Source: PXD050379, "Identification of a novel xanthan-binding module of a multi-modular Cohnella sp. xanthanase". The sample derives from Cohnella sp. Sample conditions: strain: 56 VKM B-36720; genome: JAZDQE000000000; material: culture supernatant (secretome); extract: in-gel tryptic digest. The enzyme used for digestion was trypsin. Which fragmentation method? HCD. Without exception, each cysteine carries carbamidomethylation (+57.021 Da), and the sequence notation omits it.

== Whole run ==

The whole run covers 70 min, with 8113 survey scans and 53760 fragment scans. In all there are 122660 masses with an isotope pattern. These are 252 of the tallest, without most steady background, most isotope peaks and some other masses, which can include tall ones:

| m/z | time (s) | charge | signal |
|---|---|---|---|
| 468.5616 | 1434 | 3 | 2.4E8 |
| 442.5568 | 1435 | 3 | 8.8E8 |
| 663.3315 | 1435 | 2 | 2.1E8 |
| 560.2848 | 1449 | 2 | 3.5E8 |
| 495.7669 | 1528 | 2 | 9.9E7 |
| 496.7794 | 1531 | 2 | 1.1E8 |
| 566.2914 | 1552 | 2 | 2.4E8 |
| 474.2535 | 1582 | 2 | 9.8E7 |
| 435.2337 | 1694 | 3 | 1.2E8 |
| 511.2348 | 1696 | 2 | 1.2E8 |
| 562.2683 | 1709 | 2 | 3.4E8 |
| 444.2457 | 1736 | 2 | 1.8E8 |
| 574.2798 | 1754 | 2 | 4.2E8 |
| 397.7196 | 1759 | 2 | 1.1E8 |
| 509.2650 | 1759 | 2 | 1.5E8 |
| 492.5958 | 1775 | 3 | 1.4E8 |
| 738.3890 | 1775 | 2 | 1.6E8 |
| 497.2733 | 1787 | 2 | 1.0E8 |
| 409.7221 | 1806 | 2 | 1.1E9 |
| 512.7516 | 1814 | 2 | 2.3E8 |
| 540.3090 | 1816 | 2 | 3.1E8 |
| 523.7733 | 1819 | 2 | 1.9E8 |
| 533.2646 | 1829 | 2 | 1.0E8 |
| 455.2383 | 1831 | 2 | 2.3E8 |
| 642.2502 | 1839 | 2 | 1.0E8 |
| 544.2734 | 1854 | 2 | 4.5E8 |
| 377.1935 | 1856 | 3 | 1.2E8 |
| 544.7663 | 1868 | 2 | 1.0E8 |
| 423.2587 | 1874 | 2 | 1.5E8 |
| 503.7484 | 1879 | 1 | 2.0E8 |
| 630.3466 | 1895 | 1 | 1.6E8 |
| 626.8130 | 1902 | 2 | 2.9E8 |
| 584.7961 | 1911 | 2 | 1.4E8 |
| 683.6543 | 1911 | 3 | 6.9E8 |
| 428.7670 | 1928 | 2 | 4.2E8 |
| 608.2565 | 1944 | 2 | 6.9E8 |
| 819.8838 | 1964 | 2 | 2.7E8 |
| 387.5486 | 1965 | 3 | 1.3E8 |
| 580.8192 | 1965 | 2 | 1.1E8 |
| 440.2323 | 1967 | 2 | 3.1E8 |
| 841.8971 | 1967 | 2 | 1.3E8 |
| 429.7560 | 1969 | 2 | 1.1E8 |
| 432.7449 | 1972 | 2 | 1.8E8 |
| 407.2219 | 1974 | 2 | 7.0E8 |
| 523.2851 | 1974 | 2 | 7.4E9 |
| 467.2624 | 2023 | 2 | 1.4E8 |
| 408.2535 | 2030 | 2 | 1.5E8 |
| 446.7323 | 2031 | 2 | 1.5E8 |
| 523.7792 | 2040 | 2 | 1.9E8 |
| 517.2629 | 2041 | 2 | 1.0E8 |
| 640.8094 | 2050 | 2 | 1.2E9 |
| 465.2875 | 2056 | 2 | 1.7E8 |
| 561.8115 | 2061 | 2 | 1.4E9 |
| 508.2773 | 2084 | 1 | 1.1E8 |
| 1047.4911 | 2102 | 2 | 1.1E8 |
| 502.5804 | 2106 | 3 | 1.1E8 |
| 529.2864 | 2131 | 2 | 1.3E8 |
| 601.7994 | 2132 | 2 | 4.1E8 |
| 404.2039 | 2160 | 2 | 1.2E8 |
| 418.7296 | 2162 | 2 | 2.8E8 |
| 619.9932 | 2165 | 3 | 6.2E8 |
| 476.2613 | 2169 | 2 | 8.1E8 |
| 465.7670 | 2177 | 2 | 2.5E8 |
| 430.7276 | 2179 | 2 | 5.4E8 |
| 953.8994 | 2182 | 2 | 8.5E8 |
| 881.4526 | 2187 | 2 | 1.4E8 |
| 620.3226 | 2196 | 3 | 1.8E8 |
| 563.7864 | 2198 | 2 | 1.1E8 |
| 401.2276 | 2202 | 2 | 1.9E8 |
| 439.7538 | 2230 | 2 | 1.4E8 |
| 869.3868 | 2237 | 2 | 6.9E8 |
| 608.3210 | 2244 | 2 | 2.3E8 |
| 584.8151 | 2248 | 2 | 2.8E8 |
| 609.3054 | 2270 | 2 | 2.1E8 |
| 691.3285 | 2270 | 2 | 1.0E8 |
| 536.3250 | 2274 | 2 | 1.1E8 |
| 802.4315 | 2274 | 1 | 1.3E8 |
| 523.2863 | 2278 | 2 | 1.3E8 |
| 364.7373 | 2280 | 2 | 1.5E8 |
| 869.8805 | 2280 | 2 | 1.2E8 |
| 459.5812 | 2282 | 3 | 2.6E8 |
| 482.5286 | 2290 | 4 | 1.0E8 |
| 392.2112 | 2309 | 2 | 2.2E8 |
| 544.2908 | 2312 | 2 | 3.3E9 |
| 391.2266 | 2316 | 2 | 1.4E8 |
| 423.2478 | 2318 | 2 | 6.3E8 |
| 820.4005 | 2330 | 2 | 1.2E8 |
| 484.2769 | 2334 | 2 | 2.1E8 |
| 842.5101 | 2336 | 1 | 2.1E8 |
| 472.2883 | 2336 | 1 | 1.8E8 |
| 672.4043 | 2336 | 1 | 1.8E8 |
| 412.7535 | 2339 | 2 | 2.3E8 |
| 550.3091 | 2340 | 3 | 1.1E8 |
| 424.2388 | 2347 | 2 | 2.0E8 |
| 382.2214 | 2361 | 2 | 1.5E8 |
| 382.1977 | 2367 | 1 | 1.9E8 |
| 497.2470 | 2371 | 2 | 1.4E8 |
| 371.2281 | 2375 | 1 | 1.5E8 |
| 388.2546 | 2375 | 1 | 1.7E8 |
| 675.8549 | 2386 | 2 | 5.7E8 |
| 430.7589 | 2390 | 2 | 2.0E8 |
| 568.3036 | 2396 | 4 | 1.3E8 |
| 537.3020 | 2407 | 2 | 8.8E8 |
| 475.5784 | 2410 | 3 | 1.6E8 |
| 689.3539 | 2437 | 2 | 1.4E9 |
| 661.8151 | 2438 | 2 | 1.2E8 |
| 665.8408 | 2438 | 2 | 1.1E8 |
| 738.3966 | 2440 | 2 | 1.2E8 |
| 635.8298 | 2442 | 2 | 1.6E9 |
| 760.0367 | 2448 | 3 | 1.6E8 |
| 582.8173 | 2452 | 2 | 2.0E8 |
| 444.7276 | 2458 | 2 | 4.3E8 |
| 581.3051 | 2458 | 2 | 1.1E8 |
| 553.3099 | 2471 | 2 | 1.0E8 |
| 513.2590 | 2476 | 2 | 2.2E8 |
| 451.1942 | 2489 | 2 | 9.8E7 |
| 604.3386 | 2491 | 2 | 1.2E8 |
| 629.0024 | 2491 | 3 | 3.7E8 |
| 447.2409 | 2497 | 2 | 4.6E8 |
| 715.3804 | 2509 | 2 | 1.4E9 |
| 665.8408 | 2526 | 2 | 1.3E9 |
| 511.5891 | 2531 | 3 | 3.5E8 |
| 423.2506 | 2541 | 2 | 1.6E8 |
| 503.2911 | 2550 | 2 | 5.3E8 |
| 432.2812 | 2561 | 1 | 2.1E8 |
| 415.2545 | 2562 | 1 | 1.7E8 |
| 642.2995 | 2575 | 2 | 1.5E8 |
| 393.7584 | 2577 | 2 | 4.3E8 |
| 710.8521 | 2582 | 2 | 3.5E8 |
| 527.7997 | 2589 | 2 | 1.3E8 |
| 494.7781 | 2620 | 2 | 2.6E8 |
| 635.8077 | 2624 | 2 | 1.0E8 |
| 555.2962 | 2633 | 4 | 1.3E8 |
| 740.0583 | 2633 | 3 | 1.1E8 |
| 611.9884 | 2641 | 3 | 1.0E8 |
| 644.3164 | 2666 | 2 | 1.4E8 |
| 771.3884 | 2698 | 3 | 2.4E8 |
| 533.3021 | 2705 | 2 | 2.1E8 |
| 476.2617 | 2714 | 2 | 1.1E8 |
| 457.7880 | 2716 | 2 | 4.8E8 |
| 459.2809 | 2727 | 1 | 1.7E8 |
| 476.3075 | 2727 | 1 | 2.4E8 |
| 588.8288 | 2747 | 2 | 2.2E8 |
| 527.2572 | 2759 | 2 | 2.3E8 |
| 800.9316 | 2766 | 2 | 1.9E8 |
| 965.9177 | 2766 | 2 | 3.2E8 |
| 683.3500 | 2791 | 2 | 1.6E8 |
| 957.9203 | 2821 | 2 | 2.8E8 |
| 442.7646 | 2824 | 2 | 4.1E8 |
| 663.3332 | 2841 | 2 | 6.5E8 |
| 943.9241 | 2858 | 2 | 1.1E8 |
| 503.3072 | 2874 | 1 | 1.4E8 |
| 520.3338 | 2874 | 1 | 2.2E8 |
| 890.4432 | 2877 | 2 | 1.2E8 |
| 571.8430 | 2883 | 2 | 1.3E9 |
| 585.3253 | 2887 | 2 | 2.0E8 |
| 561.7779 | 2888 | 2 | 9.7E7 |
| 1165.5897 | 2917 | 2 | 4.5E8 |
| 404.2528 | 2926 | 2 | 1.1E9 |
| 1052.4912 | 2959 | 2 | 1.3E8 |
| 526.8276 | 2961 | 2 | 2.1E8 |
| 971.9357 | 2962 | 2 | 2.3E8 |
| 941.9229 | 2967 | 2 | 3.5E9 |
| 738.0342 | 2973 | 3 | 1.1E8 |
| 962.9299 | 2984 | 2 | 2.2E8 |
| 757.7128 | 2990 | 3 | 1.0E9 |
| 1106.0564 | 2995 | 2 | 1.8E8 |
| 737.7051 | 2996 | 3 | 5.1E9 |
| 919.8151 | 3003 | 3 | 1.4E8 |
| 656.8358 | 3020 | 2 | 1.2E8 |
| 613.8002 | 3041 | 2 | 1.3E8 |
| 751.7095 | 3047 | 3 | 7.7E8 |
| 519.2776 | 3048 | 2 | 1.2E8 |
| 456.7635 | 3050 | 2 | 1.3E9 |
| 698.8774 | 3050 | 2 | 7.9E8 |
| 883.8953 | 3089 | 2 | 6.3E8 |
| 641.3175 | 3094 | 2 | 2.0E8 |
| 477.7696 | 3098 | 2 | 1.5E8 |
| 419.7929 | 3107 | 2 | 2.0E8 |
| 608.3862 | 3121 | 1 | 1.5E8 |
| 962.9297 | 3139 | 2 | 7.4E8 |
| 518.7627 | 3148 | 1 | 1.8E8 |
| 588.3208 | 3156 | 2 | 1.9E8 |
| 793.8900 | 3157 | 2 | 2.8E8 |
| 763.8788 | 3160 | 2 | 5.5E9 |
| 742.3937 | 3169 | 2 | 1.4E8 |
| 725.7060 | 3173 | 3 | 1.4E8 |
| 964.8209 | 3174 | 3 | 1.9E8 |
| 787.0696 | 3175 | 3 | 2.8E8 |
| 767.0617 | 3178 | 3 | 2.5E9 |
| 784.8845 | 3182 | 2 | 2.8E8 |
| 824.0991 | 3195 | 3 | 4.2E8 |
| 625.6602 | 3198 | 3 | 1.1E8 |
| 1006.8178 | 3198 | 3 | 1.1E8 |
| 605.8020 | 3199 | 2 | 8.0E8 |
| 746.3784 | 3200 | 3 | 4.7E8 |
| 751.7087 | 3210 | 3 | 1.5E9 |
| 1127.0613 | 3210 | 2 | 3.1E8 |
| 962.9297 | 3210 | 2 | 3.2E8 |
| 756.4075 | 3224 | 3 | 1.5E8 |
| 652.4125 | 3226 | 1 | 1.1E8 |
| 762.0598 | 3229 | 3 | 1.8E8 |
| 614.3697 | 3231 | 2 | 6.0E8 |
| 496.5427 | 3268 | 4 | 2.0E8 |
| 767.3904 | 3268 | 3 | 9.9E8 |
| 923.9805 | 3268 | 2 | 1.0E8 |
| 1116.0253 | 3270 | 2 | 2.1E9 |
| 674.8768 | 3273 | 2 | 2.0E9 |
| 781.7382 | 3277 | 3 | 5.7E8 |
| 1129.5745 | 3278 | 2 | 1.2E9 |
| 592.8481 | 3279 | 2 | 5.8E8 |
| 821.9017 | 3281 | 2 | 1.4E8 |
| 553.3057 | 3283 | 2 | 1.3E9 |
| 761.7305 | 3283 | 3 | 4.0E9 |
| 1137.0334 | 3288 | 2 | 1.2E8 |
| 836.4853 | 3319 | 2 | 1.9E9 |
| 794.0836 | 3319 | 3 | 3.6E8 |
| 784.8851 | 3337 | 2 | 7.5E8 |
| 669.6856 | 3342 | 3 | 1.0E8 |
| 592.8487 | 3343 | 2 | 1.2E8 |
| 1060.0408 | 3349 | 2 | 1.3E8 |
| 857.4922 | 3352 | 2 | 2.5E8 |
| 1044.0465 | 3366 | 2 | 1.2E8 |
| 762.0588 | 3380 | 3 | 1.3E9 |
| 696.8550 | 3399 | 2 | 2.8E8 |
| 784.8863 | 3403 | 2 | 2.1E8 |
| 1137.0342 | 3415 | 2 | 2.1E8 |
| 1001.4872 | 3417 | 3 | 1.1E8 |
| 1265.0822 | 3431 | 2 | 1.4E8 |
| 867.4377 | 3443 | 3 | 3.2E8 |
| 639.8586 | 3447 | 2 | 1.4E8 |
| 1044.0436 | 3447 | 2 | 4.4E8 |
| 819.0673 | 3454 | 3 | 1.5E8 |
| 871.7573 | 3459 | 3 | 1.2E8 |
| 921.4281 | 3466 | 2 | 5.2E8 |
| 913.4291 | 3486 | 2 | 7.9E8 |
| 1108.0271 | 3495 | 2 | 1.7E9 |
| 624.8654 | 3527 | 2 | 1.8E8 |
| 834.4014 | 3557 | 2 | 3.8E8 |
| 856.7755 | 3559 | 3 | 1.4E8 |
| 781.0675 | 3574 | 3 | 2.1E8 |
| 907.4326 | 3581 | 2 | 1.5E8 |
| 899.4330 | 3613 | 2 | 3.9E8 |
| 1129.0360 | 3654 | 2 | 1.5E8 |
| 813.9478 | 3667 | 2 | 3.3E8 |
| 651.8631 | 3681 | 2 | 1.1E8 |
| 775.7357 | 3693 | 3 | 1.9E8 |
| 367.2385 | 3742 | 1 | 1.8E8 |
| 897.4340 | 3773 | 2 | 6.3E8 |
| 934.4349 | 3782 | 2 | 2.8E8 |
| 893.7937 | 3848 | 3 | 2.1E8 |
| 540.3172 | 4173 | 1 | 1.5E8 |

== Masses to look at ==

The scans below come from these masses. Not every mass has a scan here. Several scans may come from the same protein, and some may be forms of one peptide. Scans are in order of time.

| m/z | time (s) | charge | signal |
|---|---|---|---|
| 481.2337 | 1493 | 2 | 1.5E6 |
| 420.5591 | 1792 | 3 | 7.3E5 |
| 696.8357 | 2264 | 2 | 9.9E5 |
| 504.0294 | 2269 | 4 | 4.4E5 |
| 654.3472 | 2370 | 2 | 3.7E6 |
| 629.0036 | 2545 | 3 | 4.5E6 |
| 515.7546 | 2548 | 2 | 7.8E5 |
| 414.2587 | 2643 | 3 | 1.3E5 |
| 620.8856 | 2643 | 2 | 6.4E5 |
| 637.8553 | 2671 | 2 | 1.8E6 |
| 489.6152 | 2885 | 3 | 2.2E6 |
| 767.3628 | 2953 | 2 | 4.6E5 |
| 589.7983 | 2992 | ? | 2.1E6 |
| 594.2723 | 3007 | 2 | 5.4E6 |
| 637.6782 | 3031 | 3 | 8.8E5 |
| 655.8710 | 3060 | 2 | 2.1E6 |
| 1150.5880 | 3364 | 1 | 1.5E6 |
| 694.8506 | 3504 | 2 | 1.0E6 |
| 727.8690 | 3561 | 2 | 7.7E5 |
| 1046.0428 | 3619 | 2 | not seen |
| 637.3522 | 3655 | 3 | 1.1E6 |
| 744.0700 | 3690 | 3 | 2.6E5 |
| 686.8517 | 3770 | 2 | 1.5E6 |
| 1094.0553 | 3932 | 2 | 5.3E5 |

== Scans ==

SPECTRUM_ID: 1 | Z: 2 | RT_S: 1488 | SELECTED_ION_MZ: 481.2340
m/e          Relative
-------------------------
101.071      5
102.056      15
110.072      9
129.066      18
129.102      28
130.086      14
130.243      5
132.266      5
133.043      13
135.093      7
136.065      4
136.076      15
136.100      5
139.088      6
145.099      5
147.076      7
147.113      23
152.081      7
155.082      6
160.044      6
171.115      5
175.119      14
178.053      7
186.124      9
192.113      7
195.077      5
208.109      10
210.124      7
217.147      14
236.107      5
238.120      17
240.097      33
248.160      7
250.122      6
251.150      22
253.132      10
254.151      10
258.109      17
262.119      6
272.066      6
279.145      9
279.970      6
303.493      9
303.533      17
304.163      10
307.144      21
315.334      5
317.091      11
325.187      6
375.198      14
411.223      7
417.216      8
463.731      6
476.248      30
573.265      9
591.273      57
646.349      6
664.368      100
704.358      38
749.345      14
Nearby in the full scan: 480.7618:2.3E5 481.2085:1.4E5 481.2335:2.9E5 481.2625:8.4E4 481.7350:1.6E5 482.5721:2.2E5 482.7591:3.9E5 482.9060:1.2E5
Peak assignments: 101.071: immonium Q; 102.056: a1; 175.119: y1; 240.097: b2-H2O; 258.109: b2; 304.163: y2; 375.198: y3; 476.248: y4; 573.265: y5-H2O; 591.273: y5; 704.358: y6
Top hit: EQIDTAER
Assignment confidence: very strong
From: ATP synthase subunit b (atpF, A0ABT6TVM2, Cohnella hashimotonis)

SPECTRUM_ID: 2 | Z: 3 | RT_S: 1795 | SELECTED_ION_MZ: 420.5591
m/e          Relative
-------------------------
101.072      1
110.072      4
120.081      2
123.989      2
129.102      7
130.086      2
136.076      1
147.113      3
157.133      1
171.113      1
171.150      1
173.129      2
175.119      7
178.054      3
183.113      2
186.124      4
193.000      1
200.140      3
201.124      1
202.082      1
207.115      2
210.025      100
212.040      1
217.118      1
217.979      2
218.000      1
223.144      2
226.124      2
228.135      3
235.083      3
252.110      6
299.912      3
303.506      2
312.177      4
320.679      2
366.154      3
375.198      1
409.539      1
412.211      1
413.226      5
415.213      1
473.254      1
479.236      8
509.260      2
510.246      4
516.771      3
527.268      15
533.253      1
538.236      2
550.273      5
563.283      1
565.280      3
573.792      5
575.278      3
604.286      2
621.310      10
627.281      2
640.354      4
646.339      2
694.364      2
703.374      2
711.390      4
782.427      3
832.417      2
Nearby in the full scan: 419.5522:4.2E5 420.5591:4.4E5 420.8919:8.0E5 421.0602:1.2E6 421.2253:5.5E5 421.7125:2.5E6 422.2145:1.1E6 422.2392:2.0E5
Peak assignments: 175.119: y1; 200.140: a2; 228.135: b2; 375.198: y3; 473.254: y8++; 516.771: y9++; 565.280: y10-NH3++; 573.792: y10++; 575.278: y5; 703.374: y6; 832.417: y7
Top hit: INSLEKAEAER
Assignment confidence: strong
From: Aldo/keto reductase family oxidoreductase (KB449_33520, A0ABT6TSR2, Cohnella hashimotonis)

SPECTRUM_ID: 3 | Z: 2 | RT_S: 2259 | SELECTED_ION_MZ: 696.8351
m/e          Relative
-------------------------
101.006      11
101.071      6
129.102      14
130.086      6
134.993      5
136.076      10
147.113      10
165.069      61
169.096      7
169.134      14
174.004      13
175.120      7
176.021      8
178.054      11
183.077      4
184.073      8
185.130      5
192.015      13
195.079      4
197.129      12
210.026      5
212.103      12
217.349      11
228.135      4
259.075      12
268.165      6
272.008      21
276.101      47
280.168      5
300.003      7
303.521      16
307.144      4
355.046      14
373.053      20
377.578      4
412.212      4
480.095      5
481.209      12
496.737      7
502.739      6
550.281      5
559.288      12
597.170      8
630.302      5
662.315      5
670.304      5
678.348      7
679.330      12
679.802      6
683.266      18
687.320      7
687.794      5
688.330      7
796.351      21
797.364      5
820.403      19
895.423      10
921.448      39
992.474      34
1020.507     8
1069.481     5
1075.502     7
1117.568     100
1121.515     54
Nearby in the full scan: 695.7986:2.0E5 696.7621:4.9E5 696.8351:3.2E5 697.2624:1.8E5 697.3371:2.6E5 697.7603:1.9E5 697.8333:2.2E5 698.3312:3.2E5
Peak assignments: 101.071: immonium Q; 175.120: y1; 212.103: b2-CH4SO; 259.075: b2-NH3; 276.101: b2; 550.281: y10-H2O++; 559.288: y10++; 688.330: precursor-NH3++; 820.403: y7; 921.448: y8; 1020.507: y9; 1117.568: y10
Top hit: M(+15.99)QPVTGTMNIER
Assignment confidence: very strong
From: Aldo/keto reductase family oxidoreductase (KB449_33520, A0ABT6TSR2, Cohnella hashimotonis)

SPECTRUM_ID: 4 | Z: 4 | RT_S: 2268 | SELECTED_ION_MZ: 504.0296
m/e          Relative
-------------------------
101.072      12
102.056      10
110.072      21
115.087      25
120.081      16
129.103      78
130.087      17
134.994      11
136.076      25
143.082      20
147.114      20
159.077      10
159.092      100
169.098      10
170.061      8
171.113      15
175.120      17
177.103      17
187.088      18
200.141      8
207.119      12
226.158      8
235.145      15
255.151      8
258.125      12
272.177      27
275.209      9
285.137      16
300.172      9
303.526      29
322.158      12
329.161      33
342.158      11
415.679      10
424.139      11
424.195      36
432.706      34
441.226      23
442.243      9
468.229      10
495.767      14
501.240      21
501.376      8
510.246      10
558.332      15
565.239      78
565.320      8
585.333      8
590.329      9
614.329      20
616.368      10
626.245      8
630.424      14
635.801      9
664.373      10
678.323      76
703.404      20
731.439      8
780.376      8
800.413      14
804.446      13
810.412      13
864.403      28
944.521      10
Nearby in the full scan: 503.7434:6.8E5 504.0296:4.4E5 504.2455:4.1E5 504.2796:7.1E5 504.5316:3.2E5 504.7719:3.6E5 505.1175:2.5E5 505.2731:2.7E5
Peak assignments: 101.072: immonium Q; 102.056: immonium E; 110.072: immonium H; 120.081: immonium F; 129.103: y1-H2O; 130.087: y1-NH3; 147.114: y1; 275.209: y2; 285.137: b2; 342.158: b3; 441.226: b4; 501.376: y4; 510.246: b5-H2O; 558.332: y9++; 630.424: y5; 635.801: b11++
Top hit: HFGVSNQKPM(+15.99)QIELLKK
Assignment confidence: very strong
From: Aldo/keto reductase family oxidoreductase (KB449_33520, A0ABT6TSR2, Cohnella hashimotonis)

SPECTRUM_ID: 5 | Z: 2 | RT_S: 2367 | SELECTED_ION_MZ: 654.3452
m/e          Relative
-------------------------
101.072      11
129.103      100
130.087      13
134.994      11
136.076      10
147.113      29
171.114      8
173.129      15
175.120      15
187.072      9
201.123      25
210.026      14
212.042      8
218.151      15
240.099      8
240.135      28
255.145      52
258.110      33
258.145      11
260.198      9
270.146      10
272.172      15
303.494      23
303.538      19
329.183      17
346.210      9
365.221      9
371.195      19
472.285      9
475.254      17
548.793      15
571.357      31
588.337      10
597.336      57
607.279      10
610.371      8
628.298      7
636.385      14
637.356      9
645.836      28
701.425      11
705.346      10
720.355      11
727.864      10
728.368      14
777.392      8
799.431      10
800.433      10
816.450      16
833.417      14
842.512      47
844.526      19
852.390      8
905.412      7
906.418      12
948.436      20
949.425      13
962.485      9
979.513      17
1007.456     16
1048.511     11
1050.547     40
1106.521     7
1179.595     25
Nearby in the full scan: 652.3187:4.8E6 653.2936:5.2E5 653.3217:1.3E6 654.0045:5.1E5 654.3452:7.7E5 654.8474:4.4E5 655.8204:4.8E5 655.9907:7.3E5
Peak assignments: 101.072: immonium Q; 129.103: y1-H2O; 130.087: y1-NH3; 136.076: immonium Y; 147.113: y1; 201.123: y2-NH3; 218.151: y2; 240.135: b2-H2O; 258.145: b2; 329.183: b3; 346.210: y3; 371.195: int. IEQ; 475.254: y4; 588.337: y5; 607.279: b5; 645.836: precursor-NH3++; 701.425: y6; 720.355: b6; 799.431: y7-NH3; 800.433: y7-NH3 isotope; 816.450: y7; 962.485: b8; 979.513: y8; 1050.547: y9; 1179.595: y10
Top hit: KEAYDIIEQAK
Assignment confidence: very strong
From: ATP synthase subunit b (atpF, A0ABT6TVM2, Cohnella hashimotonis)

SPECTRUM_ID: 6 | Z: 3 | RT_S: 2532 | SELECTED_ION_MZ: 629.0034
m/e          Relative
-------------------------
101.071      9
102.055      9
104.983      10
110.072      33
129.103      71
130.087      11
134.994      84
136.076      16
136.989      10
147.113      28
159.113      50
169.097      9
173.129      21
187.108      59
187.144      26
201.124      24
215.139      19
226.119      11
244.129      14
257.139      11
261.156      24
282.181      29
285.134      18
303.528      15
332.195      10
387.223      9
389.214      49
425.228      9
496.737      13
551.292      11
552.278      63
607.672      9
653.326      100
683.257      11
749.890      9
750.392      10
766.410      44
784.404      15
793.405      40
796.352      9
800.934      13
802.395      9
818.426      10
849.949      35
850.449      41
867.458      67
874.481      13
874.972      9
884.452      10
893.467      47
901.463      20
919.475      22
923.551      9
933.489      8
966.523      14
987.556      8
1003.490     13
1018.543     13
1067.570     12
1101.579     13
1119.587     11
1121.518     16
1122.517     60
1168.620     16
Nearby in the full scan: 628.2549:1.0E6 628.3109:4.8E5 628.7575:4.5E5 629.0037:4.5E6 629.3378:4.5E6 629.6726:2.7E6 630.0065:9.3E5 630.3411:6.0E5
Peak assignments: 101.071: immonium Q; 102.055: immonium E; 110.072: immonium H; 129.103: y1-H2O; 130.087: y1-NH3; 147.113: y1; 187.144: y3++; 257.139: a2; 285.134: b2; 607.672: precursor-CH4SO+++; 800.934: y14++; 874.481: y15++; 987.556: y8
Top hit: HFGVSNQKPM(+15.99)QIELLK
Assignment confidence: strong
From: Aldo/keto reductase family oxidoreductase (KB449_33520, A0ABT6TSR2, Cohnella hashimotonis)

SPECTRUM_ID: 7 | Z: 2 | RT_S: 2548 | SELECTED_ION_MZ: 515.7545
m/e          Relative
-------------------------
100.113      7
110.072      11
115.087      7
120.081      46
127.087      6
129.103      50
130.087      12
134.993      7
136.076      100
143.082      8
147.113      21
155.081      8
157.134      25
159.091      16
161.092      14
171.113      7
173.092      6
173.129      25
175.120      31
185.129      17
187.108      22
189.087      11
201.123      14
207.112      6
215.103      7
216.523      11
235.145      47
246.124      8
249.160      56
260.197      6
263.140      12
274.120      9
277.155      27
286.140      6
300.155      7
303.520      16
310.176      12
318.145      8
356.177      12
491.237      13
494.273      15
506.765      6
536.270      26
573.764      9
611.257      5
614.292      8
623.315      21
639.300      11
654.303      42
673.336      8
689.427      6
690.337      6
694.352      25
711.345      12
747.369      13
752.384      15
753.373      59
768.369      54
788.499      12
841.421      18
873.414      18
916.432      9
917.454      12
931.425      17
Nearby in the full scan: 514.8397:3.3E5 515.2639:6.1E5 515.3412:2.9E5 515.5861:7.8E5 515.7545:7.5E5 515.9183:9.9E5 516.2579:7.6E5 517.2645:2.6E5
Peak assignments: 120.081: immonium F; 136.076: immonium Y; 175.120: y1; 235.145: a2; 263.140: b2; 318.145: int. YGP; 356.177: y5++; 614.292: y4; 711.345: y5; 768.369: y6; 931.425: y7
Top hit: VYGPYFER
Assignment confidence: very strong
From: ABC transporter substrate-binding protein (KB449_22785, A0ABT6TLQ8, Cohnella hashimotonis)

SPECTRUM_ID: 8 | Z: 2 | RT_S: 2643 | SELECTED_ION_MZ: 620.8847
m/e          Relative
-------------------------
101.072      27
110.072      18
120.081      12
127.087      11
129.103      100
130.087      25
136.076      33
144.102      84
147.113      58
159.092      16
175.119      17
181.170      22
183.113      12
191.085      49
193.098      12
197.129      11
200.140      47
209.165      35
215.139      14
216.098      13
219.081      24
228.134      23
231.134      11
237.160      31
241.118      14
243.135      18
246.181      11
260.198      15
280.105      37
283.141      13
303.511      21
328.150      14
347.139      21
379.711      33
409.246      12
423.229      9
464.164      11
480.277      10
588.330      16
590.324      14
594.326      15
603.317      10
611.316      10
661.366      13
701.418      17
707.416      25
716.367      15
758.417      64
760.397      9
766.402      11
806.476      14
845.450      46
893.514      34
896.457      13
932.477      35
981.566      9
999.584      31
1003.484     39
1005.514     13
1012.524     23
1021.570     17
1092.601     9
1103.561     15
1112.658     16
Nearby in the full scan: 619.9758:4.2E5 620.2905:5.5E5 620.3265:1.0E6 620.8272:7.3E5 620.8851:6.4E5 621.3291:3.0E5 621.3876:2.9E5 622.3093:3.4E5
Peak assignments: 101.072: immonium Q; 129.103: y1-H2O; 130.087: y1-NH3; 147.113: y1; 260.198: y2; 588.330: y5; 701.418: y6; 981.566: b9; 999.584: y9; 1112.658: y10
Top hit: KLNALIEAQIK
Assignment confidence: strong
From: DUF3298 and DUF4163 domain-containing protein (KB449_26520, A0ABT6TNY1, Cohnella hashimotonis)

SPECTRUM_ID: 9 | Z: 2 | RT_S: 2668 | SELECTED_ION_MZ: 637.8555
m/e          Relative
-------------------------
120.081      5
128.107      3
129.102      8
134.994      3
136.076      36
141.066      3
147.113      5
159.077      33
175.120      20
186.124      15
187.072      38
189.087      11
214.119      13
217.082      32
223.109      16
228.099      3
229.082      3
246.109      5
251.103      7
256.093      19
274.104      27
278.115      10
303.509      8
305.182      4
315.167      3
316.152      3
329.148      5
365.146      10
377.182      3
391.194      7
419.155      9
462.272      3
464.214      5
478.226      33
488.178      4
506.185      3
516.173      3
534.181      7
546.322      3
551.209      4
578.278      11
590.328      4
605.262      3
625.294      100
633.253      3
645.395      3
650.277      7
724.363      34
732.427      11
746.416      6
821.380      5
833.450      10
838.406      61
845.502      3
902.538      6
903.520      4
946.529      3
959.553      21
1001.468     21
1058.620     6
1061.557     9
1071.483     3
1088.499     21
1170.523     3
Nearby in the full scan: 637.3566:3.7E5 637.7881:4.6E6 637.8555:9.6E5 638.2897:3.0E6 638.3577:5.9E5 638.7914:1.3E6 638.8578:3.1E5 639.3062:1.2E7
Peak assignments: 129.102: y1-H2O; 147.113: y1; 189.087: a2; 217.082: b2; 305.182: y3; 316.152: b3; 546.322: y5; 645.395: y6; 732.427: y7; 845.502: y8; 902.538: y9; 959.553: y10; 1058.620: y11
Top hit: SEVGGLSVQIASK
Assignment confidence: strong
From: ATP synthase subunit b (atpF, A0ABT6TVM2, Cohnella hashimotonis)

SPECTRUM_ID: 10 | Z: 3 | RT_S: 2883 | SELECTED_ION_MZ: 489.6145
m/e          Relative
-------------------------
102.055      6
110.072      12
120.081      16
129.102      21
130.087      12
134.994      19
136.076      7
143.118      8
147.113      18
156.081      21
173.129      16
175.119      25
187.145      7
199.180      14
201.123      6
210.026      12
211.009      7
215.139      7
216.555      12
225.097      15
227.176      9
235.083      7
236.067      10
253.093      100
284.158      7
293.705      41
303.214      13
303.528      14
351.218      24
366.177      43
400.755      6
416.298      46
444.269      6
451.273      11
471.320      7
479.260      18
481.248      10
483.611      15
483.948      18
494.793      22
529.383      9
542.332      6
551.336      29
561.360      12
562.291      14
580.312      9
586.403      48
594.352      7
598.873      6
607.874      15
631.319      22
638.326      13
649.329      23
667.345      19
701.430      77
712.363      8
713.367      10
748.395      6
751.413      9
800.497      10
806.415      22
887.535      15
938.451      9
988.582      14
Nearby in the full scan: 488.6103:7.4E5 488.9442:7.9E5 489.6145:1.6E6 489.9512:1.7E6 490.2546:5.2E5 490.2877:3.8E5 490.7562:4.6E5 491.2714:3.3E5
Peak assignments: 110.072: immonium H; 175.119: y1; 187.145: int. LT-CO; 199.180: int. IL-CO; 215.139: int. LT; 225.097: a2; 227.176: int. IL; 235.083: b2-H2O; 253.093: b2; 293.705: y5++; 303.214: y2; 351.218: y6++; 366.177: b3; 400.755: y7++; 416.298: y3; 444.269: y8++; 451.273: y12+++; 479.260: b4; 483.611: precursor-H2O+++; 483.948: precursor-H2O+++ isotope; 494.793: y9++; 529.383: y4; 542.332: y10-H2O++; 551.336: y10++; 580.312: b5; 586.403: y5; 598.873: y11-H2O++; 607.874: y11++; 649.329: b6-H2O; 667.345: b6; 701.430: y6; 748.395: b7-H2O; 800.497: y7; 887.535: y8; 938.451: b9; 988.582: y9
Top hit: DHILTSVDGILKR
Assignment confidence: very strong
From: Aldo/keto reductase family oxidoreductase (KB449_33520, A0ABT6TSR2, Cohnella hashimotonis)

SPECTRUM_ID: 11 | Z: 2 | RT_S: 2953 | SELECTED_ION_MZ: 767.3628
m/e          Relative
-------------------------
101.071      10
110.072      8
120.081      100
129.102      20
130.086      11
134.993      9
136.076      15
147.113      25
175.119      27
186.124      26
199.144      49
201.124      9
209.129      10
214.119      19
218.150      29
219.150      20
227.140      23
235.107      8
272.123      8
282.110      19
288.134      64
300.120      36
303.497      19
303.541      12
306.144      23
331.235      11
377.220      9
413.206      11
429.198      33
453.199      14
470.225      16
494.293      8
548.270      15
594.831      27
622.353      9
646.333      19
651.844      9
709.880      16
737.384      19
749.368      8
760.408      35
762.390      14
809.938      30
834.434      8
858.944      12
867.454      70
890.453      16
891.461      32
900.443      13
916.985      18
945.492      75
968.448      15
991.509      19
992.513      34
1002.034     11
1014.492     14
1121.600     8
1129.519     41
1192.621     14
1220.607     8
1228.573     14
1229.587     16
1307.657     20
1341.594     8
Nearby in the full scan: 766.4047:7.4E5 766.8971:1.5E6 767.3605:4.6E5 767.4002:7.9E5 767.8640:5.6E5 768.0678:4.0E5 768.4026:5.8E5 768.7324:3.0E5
Peak assignments: 101.071: immonium Q; 120.081: immonium F; 129.102: y1-H2O; 130.086: y1-NH3; 136.076: immonium Y; 147.113: y1; 201.124: y2-NH3; 218.150: y2; 288.134: b3-H2O; 306.144: b3; 331.235: y3; 494.293: y4; 622.353: y5; 737.384: y6; 900.443: y7; 1014.492: y8; 1129.519: y9; 1228.573: y10; 1229.587: y10 isotope
Top hit: ASFVDNYDQYIAK
Assignment confidence: very strong
From: ABC transporter substrate-binding protein (KB449_22785, A0ABT6TLQ8, Cohnella hashimotonis)

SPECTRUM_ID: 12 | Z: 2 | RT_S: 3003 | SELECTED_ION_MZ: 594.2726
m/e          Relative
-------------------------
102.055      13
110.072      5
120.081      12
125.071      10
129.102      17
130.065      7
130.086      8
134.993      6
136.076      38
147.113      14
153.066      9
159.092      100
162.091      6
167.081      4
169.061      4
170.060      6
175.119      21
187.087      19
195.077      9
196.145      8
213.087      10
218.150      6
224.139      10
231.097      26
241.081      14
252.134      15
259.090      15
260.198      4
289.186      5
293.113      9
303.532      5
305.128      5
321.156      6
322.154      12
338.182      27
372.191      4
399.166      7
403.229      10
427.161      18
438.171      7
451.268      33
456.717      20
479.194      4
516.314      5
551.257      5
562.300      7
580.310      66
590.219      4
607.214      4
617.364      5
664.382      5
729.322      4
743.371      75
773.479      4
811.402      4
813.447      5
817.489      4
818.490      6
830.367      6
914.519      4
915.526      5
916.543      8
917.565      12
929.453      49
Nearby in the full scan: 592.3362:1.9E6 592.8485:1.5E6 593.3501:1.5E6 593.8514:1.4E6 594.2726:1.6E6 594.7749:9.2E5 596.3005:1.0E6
Peak assignments: 102.055: a1; 136.076: immonium Y; 159.092: immonium W; 175.119: y1; 231.097: a2; 241.081: b2-H2O; 259.090: b2; 293.113: int. YE; 321.156: y2-NH3; 338.182: y2; 372.191: y5++; 427.161: b3-H2O; 451.268: y3; 456.717: y6-NH3++; 479.194: int. EWY; 562.300: y4-H2O; 580.310: y4; 590.219: b4-H2O; 743.371: y5; 929.453: y6
Top hit: EEWYEIYR
Assignment confidence: very strong
From: Aldo/keto reductase family oxidoreductase (KB449_33520, A0ABT6TSR2, Cohnella hashimotonis)

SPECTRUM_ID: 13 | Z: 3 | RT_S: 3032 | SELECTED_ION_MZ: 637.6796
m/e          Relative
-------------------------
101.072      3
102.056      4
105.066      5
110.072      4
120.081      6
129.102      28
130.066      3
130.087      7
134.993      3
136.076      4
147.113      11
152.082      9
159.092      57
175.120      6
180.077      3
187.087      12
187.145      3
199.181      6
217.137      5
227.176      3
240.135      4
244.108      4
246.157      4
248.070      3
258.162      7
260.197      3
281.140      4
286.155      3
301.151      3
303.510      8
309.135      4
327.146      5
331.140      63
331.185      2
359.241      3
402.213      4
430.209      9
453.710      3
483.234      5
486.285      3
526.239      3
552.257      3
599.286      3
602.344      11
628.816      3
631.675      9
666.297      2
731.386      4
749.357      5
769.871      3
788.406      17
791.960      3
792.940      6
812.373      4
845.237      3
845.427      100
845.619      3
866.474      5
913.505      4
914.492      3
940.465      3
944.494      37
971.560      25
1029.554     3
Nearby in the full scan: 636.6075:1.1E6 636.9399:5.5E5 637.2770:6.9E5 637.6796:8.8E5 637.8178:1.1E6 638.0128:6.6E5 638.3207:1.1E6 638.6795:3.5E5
Peak assignments: 101.072: immonium Q; 102.056: immonium E; 110.072: immonium H; 120.081: immonium F; 129.102: y1-H2O; 130.087: y1-NH3; 147.113: y1; 152.082: a1; 180.077: b1; 187.145: y3++; 260.197: y2; 301.151: int. VSN; 309.135: b2-H2O; 327.146: b2; 483.234: b4; 486.285: y8++; 552.257: b5-H2O; 599.286: int. PMQIE; 631.675: precursor-H2O+++; 666.297: b6-H2O; 769.871: b13++; 792.940: y14++; 812.373: b7; 866.474: y15++; 940.465: b8; 971.560: y8
Top hit: (+42.01)-HFGVSNQKPMQIELLK
Assignment confidence: strong
From: Aldo/keto reductase family oxidoreductase (KB449_33520, A0ABT6TSR2, Cohnella hashimotonis)

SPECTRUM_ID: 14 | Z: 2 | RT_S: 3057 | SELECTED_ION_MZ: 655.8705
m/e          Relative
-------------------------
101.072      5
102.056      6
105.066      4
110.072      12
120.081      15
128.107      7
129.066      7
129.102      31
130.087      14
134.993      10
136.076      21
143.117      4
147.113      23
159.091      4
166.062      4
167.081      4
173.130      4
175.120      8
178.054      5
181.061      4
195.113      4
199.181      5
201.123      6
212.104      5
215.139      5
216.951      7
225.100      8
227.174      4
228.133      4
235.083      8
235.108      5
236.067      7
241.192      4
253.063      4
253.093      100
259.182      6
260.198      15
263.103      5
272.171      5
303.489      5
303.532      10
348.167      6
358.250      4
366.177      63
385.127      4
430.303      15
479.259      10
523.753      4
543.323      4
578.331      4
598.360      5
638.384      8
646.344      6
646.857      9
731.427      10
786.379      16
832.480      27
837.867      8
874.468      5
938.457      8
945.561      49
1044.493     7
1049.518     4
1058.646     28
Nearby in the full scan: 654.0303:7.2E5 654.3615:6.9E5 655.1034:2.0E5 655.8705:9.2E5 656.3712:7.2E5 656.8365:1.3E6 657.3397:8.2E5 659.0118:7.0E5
Compared with scan 10, this peptide measures about 156.10 Da lighter. Shared peaks include scan 10's b2, b3, b4 and b9. Moved by the same mass: scan 10's y3 to 260.198 (y2 here), y5 to 430.303 (y4 here), y8 to 731.427 (y7 here), y9 to 832.480 (y8 here).
Peak assignments: 110.072: immonium H; 129.102: y1-H2O; 130.087: y1-NH3; 147.113: y1; 199.181: int. IL-CO; 215.139: int. LT; 225.100: a2; 227.174: int. IL; 235.083: b2-H2O; 253.093: b2; 260.198: y2; 348.167: b3-H2O; 366.177: b3; 430.303: y4; 479.259: b4; 598.360: y11++; 731.427: y7; 832.480: y8; 938.457: b9; 945.561: y9; 1058.646: y10
Top hit: DHILTSVDGILK
Assignment confidence: very strong
From: Aldo/keto reductase family oxidoreductase (KB449_33520, A0ABT6TSR2, Cohnella hashimotonis)

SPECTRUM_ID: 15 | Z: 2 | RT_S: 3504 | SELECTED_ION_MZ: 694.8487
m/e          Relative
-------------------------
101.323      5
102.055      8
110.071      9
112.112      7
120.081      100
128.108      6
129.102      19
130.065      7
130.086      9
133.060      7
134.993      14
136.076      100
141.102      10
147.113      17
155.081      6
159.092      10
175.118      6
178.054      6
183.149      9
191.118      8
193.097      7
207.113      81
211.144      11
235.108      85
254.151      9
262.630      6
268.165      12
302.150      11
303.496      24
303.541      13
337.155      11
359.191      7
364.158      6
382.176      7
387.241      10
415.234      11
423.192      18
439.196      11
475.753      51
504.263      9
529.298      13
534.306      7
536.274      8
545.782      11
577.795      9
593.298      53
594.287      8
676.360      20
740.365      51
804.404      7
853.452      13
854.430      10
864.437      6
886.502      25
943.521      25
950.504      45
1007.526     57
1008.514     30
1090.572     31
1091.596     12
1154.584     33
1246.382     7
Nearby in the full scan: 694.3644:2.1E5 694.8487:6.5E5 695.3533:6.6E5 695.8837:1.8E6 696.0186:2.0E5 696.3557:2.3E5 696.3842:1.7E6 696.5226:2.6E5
Peak assignments: 102.055: immonium E; 120.081: immonium F; 129.102: y1-H2O; 130.086: y1-NH3; 136.076: immonium Y; 147.113: y1; 155.081: int. GP; 183.149: int. PL-CO; 207.113: a2; 211.144: int. PL; 235.108: b2; 268.165: int. GPL; 302.150: int. FGP; 359.191: y3-CH4SO; 382.176: b3; 415.234: int. FGPL; 423.192: y3; 439.196: b4; 475.753: y8++; 504.263: y9++; 529.298: y5-CH4SO; 536.274: y4; 577.795: y10++; 593.298: y5; 740.365: y6; 853.452: y7; 886.502: y8-CH4SO; 943.521: y9-CH4SO; 950.504: y8; 1007.526: y9; 1154.584: y10
Top hit: YAFGPLFGIM(+15.99)EK
Assignment confidence: very strong
From: ATP synthase subunit b (atpF, A0ABT6TVM2, Cohnella hashimotonis)

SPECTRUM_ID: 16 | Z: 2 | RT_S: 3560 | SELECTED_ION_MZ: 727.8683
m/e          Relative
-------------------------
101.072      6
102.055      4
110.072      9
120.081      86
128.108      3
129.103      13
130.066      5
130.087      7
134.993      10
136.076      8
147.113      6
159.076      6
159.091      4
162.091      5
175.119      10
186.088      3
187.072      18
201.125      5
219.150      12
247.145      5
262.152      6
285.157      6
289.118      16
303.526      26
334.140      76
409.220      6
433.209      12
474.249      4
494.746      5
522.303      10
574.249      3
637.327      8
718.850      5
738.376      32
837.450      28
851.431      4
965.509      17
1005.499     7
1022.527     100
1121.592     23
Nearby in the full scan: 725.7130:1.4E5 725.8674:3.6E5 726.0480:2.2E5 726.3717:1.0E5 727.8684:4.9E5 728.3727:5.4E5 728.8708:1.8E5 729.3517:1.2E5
Peak assignments: 101.072: immonium Q; 120.081: immonium F; 159.076: a2; 175.119: y1; 186.088: int. GQ; 187.072: b2; 201.125: int. VT; 219.150: int. FV-CO; 247.145: int. FV; 262.152: y2; 285.157: int. VGQ; 334.140: b3; 409.220: y3; 433.209: b4; 474.249: y8-H2O++; 522.303: y4; 637.327: y5; 738.376: y6; 837.450: y7; 965.509: y8; 1005.499: y9-NH3; 1022.527: y9; 1121.592: y10
Top hit: DAFVGQVTDLFSR
Assignment confidence: very strong
From: Signal recognition particle receptor FtsY (ftsY, A0ABT6TJ27, Cohnella hashimotonis)

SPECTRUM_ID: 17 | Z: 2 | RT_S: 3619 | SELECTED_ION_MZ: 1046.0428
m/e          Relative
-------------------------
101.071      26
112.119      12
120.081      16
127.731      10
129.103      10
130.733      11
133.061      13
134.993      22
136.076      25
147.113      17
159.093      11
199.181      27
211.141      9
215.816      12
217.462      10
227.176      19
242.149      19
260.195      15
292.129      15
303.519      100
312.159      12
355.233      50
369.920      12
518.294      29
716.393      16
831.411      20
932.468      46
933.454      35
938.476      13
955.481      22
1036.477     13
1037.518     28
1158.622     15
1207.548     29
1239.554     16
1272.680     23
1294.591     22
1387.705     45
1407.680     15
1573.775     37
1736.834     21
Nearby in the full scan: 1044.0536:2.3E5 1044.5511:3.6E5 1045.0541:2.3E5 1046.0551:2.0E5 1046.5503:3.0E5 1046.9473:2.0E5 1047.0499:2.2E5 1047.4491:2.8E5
Peak assignments: 101.071: immonium Q; 129.103: y1-H2O; 136.076: immonium Y; 147.113: y1; 159.093: immonium W; 199.181: a2; 227.176: b2; 242.149: int. IQ; 260.195: y2; 292.129: int. QY; 355.233: b3; 518.294: b4; 716.393: y6; 831.411: y7; 932.468: y8; 933.454: b7; 1037.518: precursor-NH3++; 1158.622: y10; 1272.680: y11; 1387.705: y12; 1573.775: y13; 1736.834: y14
Top hit: IIQYWDNLLTDDNQVLK
Assignment confidence: very strong
From: ABC transporter substrate-binding protein (KB449_22785, A0ABT6TLQ8, Cohnella hashimotonis)

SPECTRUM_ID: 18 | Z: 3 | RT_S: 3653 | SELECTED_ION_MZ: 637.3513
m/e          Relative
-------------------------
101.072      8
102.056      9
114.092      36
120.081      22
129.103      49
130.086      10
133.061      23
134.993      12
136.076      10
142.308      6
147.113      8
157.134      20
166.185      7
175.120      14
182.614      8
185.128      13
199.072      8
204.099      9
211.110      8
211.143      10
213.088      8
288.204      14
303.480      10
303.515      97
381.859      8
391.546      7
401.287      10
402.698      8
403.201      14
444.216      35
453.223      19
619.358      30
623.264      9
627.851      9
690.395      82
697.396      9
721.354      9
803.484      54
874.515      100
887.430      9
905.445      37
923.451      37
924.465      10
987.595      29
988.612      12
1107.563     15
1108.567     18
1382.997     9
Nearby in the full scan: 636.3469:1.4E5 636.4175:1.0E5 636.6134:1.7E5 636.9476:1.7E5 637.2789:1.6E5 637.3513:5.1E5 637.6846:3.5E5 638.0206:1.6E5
Peak assignments: 102.056: immonium E; 136.076: immonium Y; 157.134: int. IA-CO; 175.120: y1; 185.128: int. IA; 211.110: b3++; 288.204: y2; 401.287: y3; 402.698: b7-H2O++; 403.201: b3-H2O; 453.223: b8-H2O++; 619.358: y4; 690.395: y5; 721.354: b6; 803.484: y6; 874.515: y7; 905.445: b8-H2O; 923.451: b8; 987.595: y8; 1107.563: b10; 1108.567: b10 isotope
Top hit: KYEVSNTTIAIAW(+31.99)LLR
Assignment confidence: strong
From: Aldo/keto reductase family oxidoreductase (KB449_33520, A0ABT6TSR2, Cohnella hashimotonis)

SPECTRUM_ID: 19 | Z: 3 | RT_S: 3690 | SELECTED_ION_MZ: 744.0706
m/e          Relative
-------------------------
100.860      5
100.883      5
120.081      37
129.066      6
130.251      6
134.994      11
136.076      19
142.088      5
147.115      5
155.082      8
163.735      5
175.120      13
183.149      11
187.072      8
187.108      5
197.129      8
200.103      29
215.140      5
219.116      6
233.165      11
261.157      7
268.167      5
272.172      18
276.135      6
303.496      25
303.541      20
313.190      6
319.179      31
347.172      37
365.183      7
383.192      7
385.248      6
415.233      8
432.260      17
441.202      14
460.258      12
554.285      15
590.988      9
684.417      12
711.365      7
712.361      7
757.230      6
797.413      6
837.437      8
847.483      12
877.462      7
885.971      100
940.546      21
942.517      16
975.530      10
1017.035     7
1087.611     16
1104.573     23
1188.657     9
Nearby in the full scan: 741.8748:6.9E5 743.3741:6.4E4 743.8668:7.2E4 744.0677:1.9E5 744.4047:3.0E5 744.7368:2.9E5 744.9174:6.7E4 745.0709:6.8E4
Peak assignments: 120.081: immonium F; 129.066: b2; 136.076: immonium Y; 155.082: int. GP; 175.120: y1; 200.103: b3; 276.135: int. GAF; 319.179: a4; 347.172: b4; 432.260: a5; 441.202: int. PLDD; 460.258: b5; 554.285: int. PLDDL; 684.417: y6; 837.437: y14++; 847.483: y7; 877.462: y15-NH3++; 885.971: y15++; 942.517: y16++; 975.530: y8; 1104.573: y9
Top hit: AGAFIPLDDLIEQYGPNIKR
Assignment confidence: very strong
From: ABC transporter substrate-binding protein (KB449_22785, A0ABT6TLQ8, Cohnella hashimotonis)

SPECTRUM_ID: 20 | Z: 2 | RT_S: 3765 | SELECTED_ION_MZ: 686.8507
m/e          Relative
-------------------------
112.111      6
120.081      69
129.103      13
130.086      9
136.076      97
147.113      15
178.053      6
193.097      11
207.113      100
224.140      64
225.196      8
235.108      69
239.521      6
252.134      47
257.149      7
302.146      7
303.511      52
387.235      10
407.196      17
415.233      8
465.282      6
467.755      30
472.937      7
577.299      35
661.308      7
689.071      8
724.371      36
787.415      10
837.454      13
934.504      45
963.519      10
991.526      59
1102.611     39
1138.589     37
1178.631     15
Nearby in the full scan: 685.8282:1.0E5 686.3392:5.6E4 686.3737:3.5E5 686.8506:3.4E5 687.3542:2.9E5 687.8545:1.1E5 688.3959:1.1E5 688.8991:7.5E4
Compared with scan 15, the neutral mass is about 16.00 Da lighter. The peaks in common include that scan's b2 and y1. Shifted by that mass: scan 15's y3 to 407.196, y5 to 577.299, y6 to 724.371, y7 to 837.454, y8 to 934.504.
Peak assignments: 120.081: immonium F; 129.103: y1-H2O; 130.086: y1-NH3; 136.076: immonium Y; 147.113: y1; 207.113: a2; 235.108: b2; 407.196: y3; 415.233: int. FGPL; 467.755: y8++; 577.299: y5; 724.371: y6; 837.454: y7; 934.504: y8; 991.526: y9; 1138.589: y10
Top hit: YAFGPLFGIMEK
Assignment confidence: very strong
From: ATP synthase subunit b (atpF, A0ABT6TVM2, Cohnella hashimotonis)

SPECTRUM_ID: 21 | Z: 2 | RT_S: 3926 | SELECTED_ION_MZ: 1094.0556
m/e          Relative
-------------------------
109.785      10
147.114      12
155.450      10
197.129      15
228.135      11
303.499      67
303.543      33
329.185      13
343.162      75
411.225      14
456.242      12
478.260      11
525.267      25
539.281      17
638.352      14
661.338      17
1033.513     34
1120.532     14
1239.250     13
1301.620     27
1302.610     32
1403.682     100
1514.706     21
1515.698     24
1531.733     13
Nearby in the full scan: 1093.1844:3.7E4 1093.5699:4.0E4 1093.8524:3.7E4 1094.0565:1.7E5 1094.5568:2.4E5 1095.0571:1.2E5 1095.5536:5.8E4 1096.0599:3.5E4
Peak assignments: 147.114: y1; 228.135: b2; 329.185: int. TVQ; 343.162: b3; 456.242: b4; 539.281: b5-H2O; 638.352: b6-H2O; 661.338: y5; 1033.513: y8; 1120.532: y9; 1403.682: y11; 1514.706: y12-NH3; 1515.698: y12-NH3 isotope; 1531.733: y12
Top hit: LNDITVQPWSPFQYGFFK
Assignment confidence: very strong
From: Aldo/keto reductase family oxidoreductase (KB449_33520, A0ABT6TSR2, Cohnella hashimotonis)

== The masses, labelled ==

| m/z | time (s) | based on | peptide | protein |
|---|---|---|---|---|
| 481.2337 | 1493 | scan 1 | EQIDTAER | atpF |
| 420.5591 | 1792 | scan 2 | INSLEKAEAER | Aldo/keto reductase family oxidoreductase (A0ABT6TSR2) |
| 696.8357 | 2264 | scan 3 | M(+15.99)QPVTGTMNIER | Aldo/keto reductase family oxidoreductase (A0ABT6TSR2) |
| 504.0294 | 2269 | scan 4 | HFGVSNQKPM(+15.99)QIELLKK | Aldo/keto reductase family oxidoreductase (A0ABT6TSR2) |
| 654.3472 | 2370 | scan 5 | KEAYDIIEQAK | atpF |
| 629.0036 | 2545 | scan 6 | HFGVSNQKPM(+15.99)QIELLK | Aldo/keto reductase family oxidoreductase (A0ABT6TSR2) |
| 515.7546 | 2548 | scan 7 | VYGPYFER | ABC transporter substrate-binding protein (A0ABT6TLQ8) |
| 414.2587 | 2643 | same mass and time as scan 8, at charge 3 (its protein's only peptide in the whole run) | KLNALIEAQIK | DUF3298 and DUF4163 domain-containing protein (A0ABT6TNY1) (rests on one peptide) |
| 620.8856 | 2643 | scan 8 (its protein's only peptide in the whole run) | KLNALIEAQIK | DUF3298 and DUF4163 domain-containing protein (A0ABT6TNY1) (rests on one peptide) |
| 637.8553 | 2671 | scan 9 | SEVGGLSVQIASK | atpF |
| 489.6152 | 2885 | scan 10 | DHILTSVDGILKR | Aldo/keto reductase family oxidoreductase (A0ABT6TSR2) |
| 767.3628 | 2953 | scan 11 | ASFVDNYDQYIAK | ABC transporter substrate-binding protein (A0ABT6TLQ8) |
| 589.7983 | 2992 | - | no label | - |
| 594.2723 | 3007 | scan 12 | EEWYEIYR | Aldo/keto reductase family oxidoreductase (A0ABT6TSR2) |
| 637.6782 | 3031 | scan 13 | (+42.01)-HFGVSNQKPMQIELLK | Aldo/keto reductase family oxidoreductase (A0ABT6TSR2) |
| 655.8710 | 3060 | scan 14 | DHILTSVDGILK | Aldo/keto reductase family oxidoreductase (A0ABT6TSR2) |
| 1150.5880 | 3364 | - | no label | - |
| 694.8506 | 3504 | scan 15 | YAFGPLFGIM(+15.99)EK | atpF |
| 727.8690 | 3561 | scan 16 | DAFVGQVTDLFSR | ftsY |
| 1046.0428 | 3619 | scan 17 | IIQYWDNLLTDDNQVLK | ABC transporter substrate-binding protein (A0ABT6TLQ8) |
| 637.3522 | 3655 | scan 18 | KYEVSNTTIAIAW(+31.99)LLR | Aldo/keto reductase family oxidoreductase (A0ABT6TSR2) |
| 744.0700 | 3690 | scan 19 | AGAFIPLDDLIEQYGPNIKR | ABC transporter substrate-binding protein (A0ABT6TLQ8) |
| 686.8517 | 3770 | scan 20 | YAFGPLFGIMEK | atpF |
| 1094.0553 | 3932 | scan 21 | LNDITVQPWSPFQYGFFK | Aldo/keto reductase family oxidoreductase (A0ABT6TSR2) |

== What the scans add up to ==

- Scans 1, 5, 9, 15 and 20: 4 peptides of ATP synthase subunit b (atpF, A0ABT6TVM2, Cohnella hashimotonis). These scans cover residues 25-36, 43-50, 71-81 and 123-135 of its 161 residues.
- Scans 2, 3, 4, 6, 10, 12, 13, 14, 18 and 21: 9 peptides of Aldo/keto reductase family oxidoreductase (KB449_33520, A0ABT6TSR2, Cohnella hashimotonis). These scans cover residues 23-33, 93-105, 143-159, 206-223, 245-260, 265-276 and 291-298 of its 305 residues.
- Scans 7, 11, 17 and 19: 4 peptides of ABC transporter substrate-binding protein (KB449_22785, A0ABT6TLQ8, Cohnella hashimotonis). These scans cover residues 134-161, 298-310 and 386-402 of its 577 residues.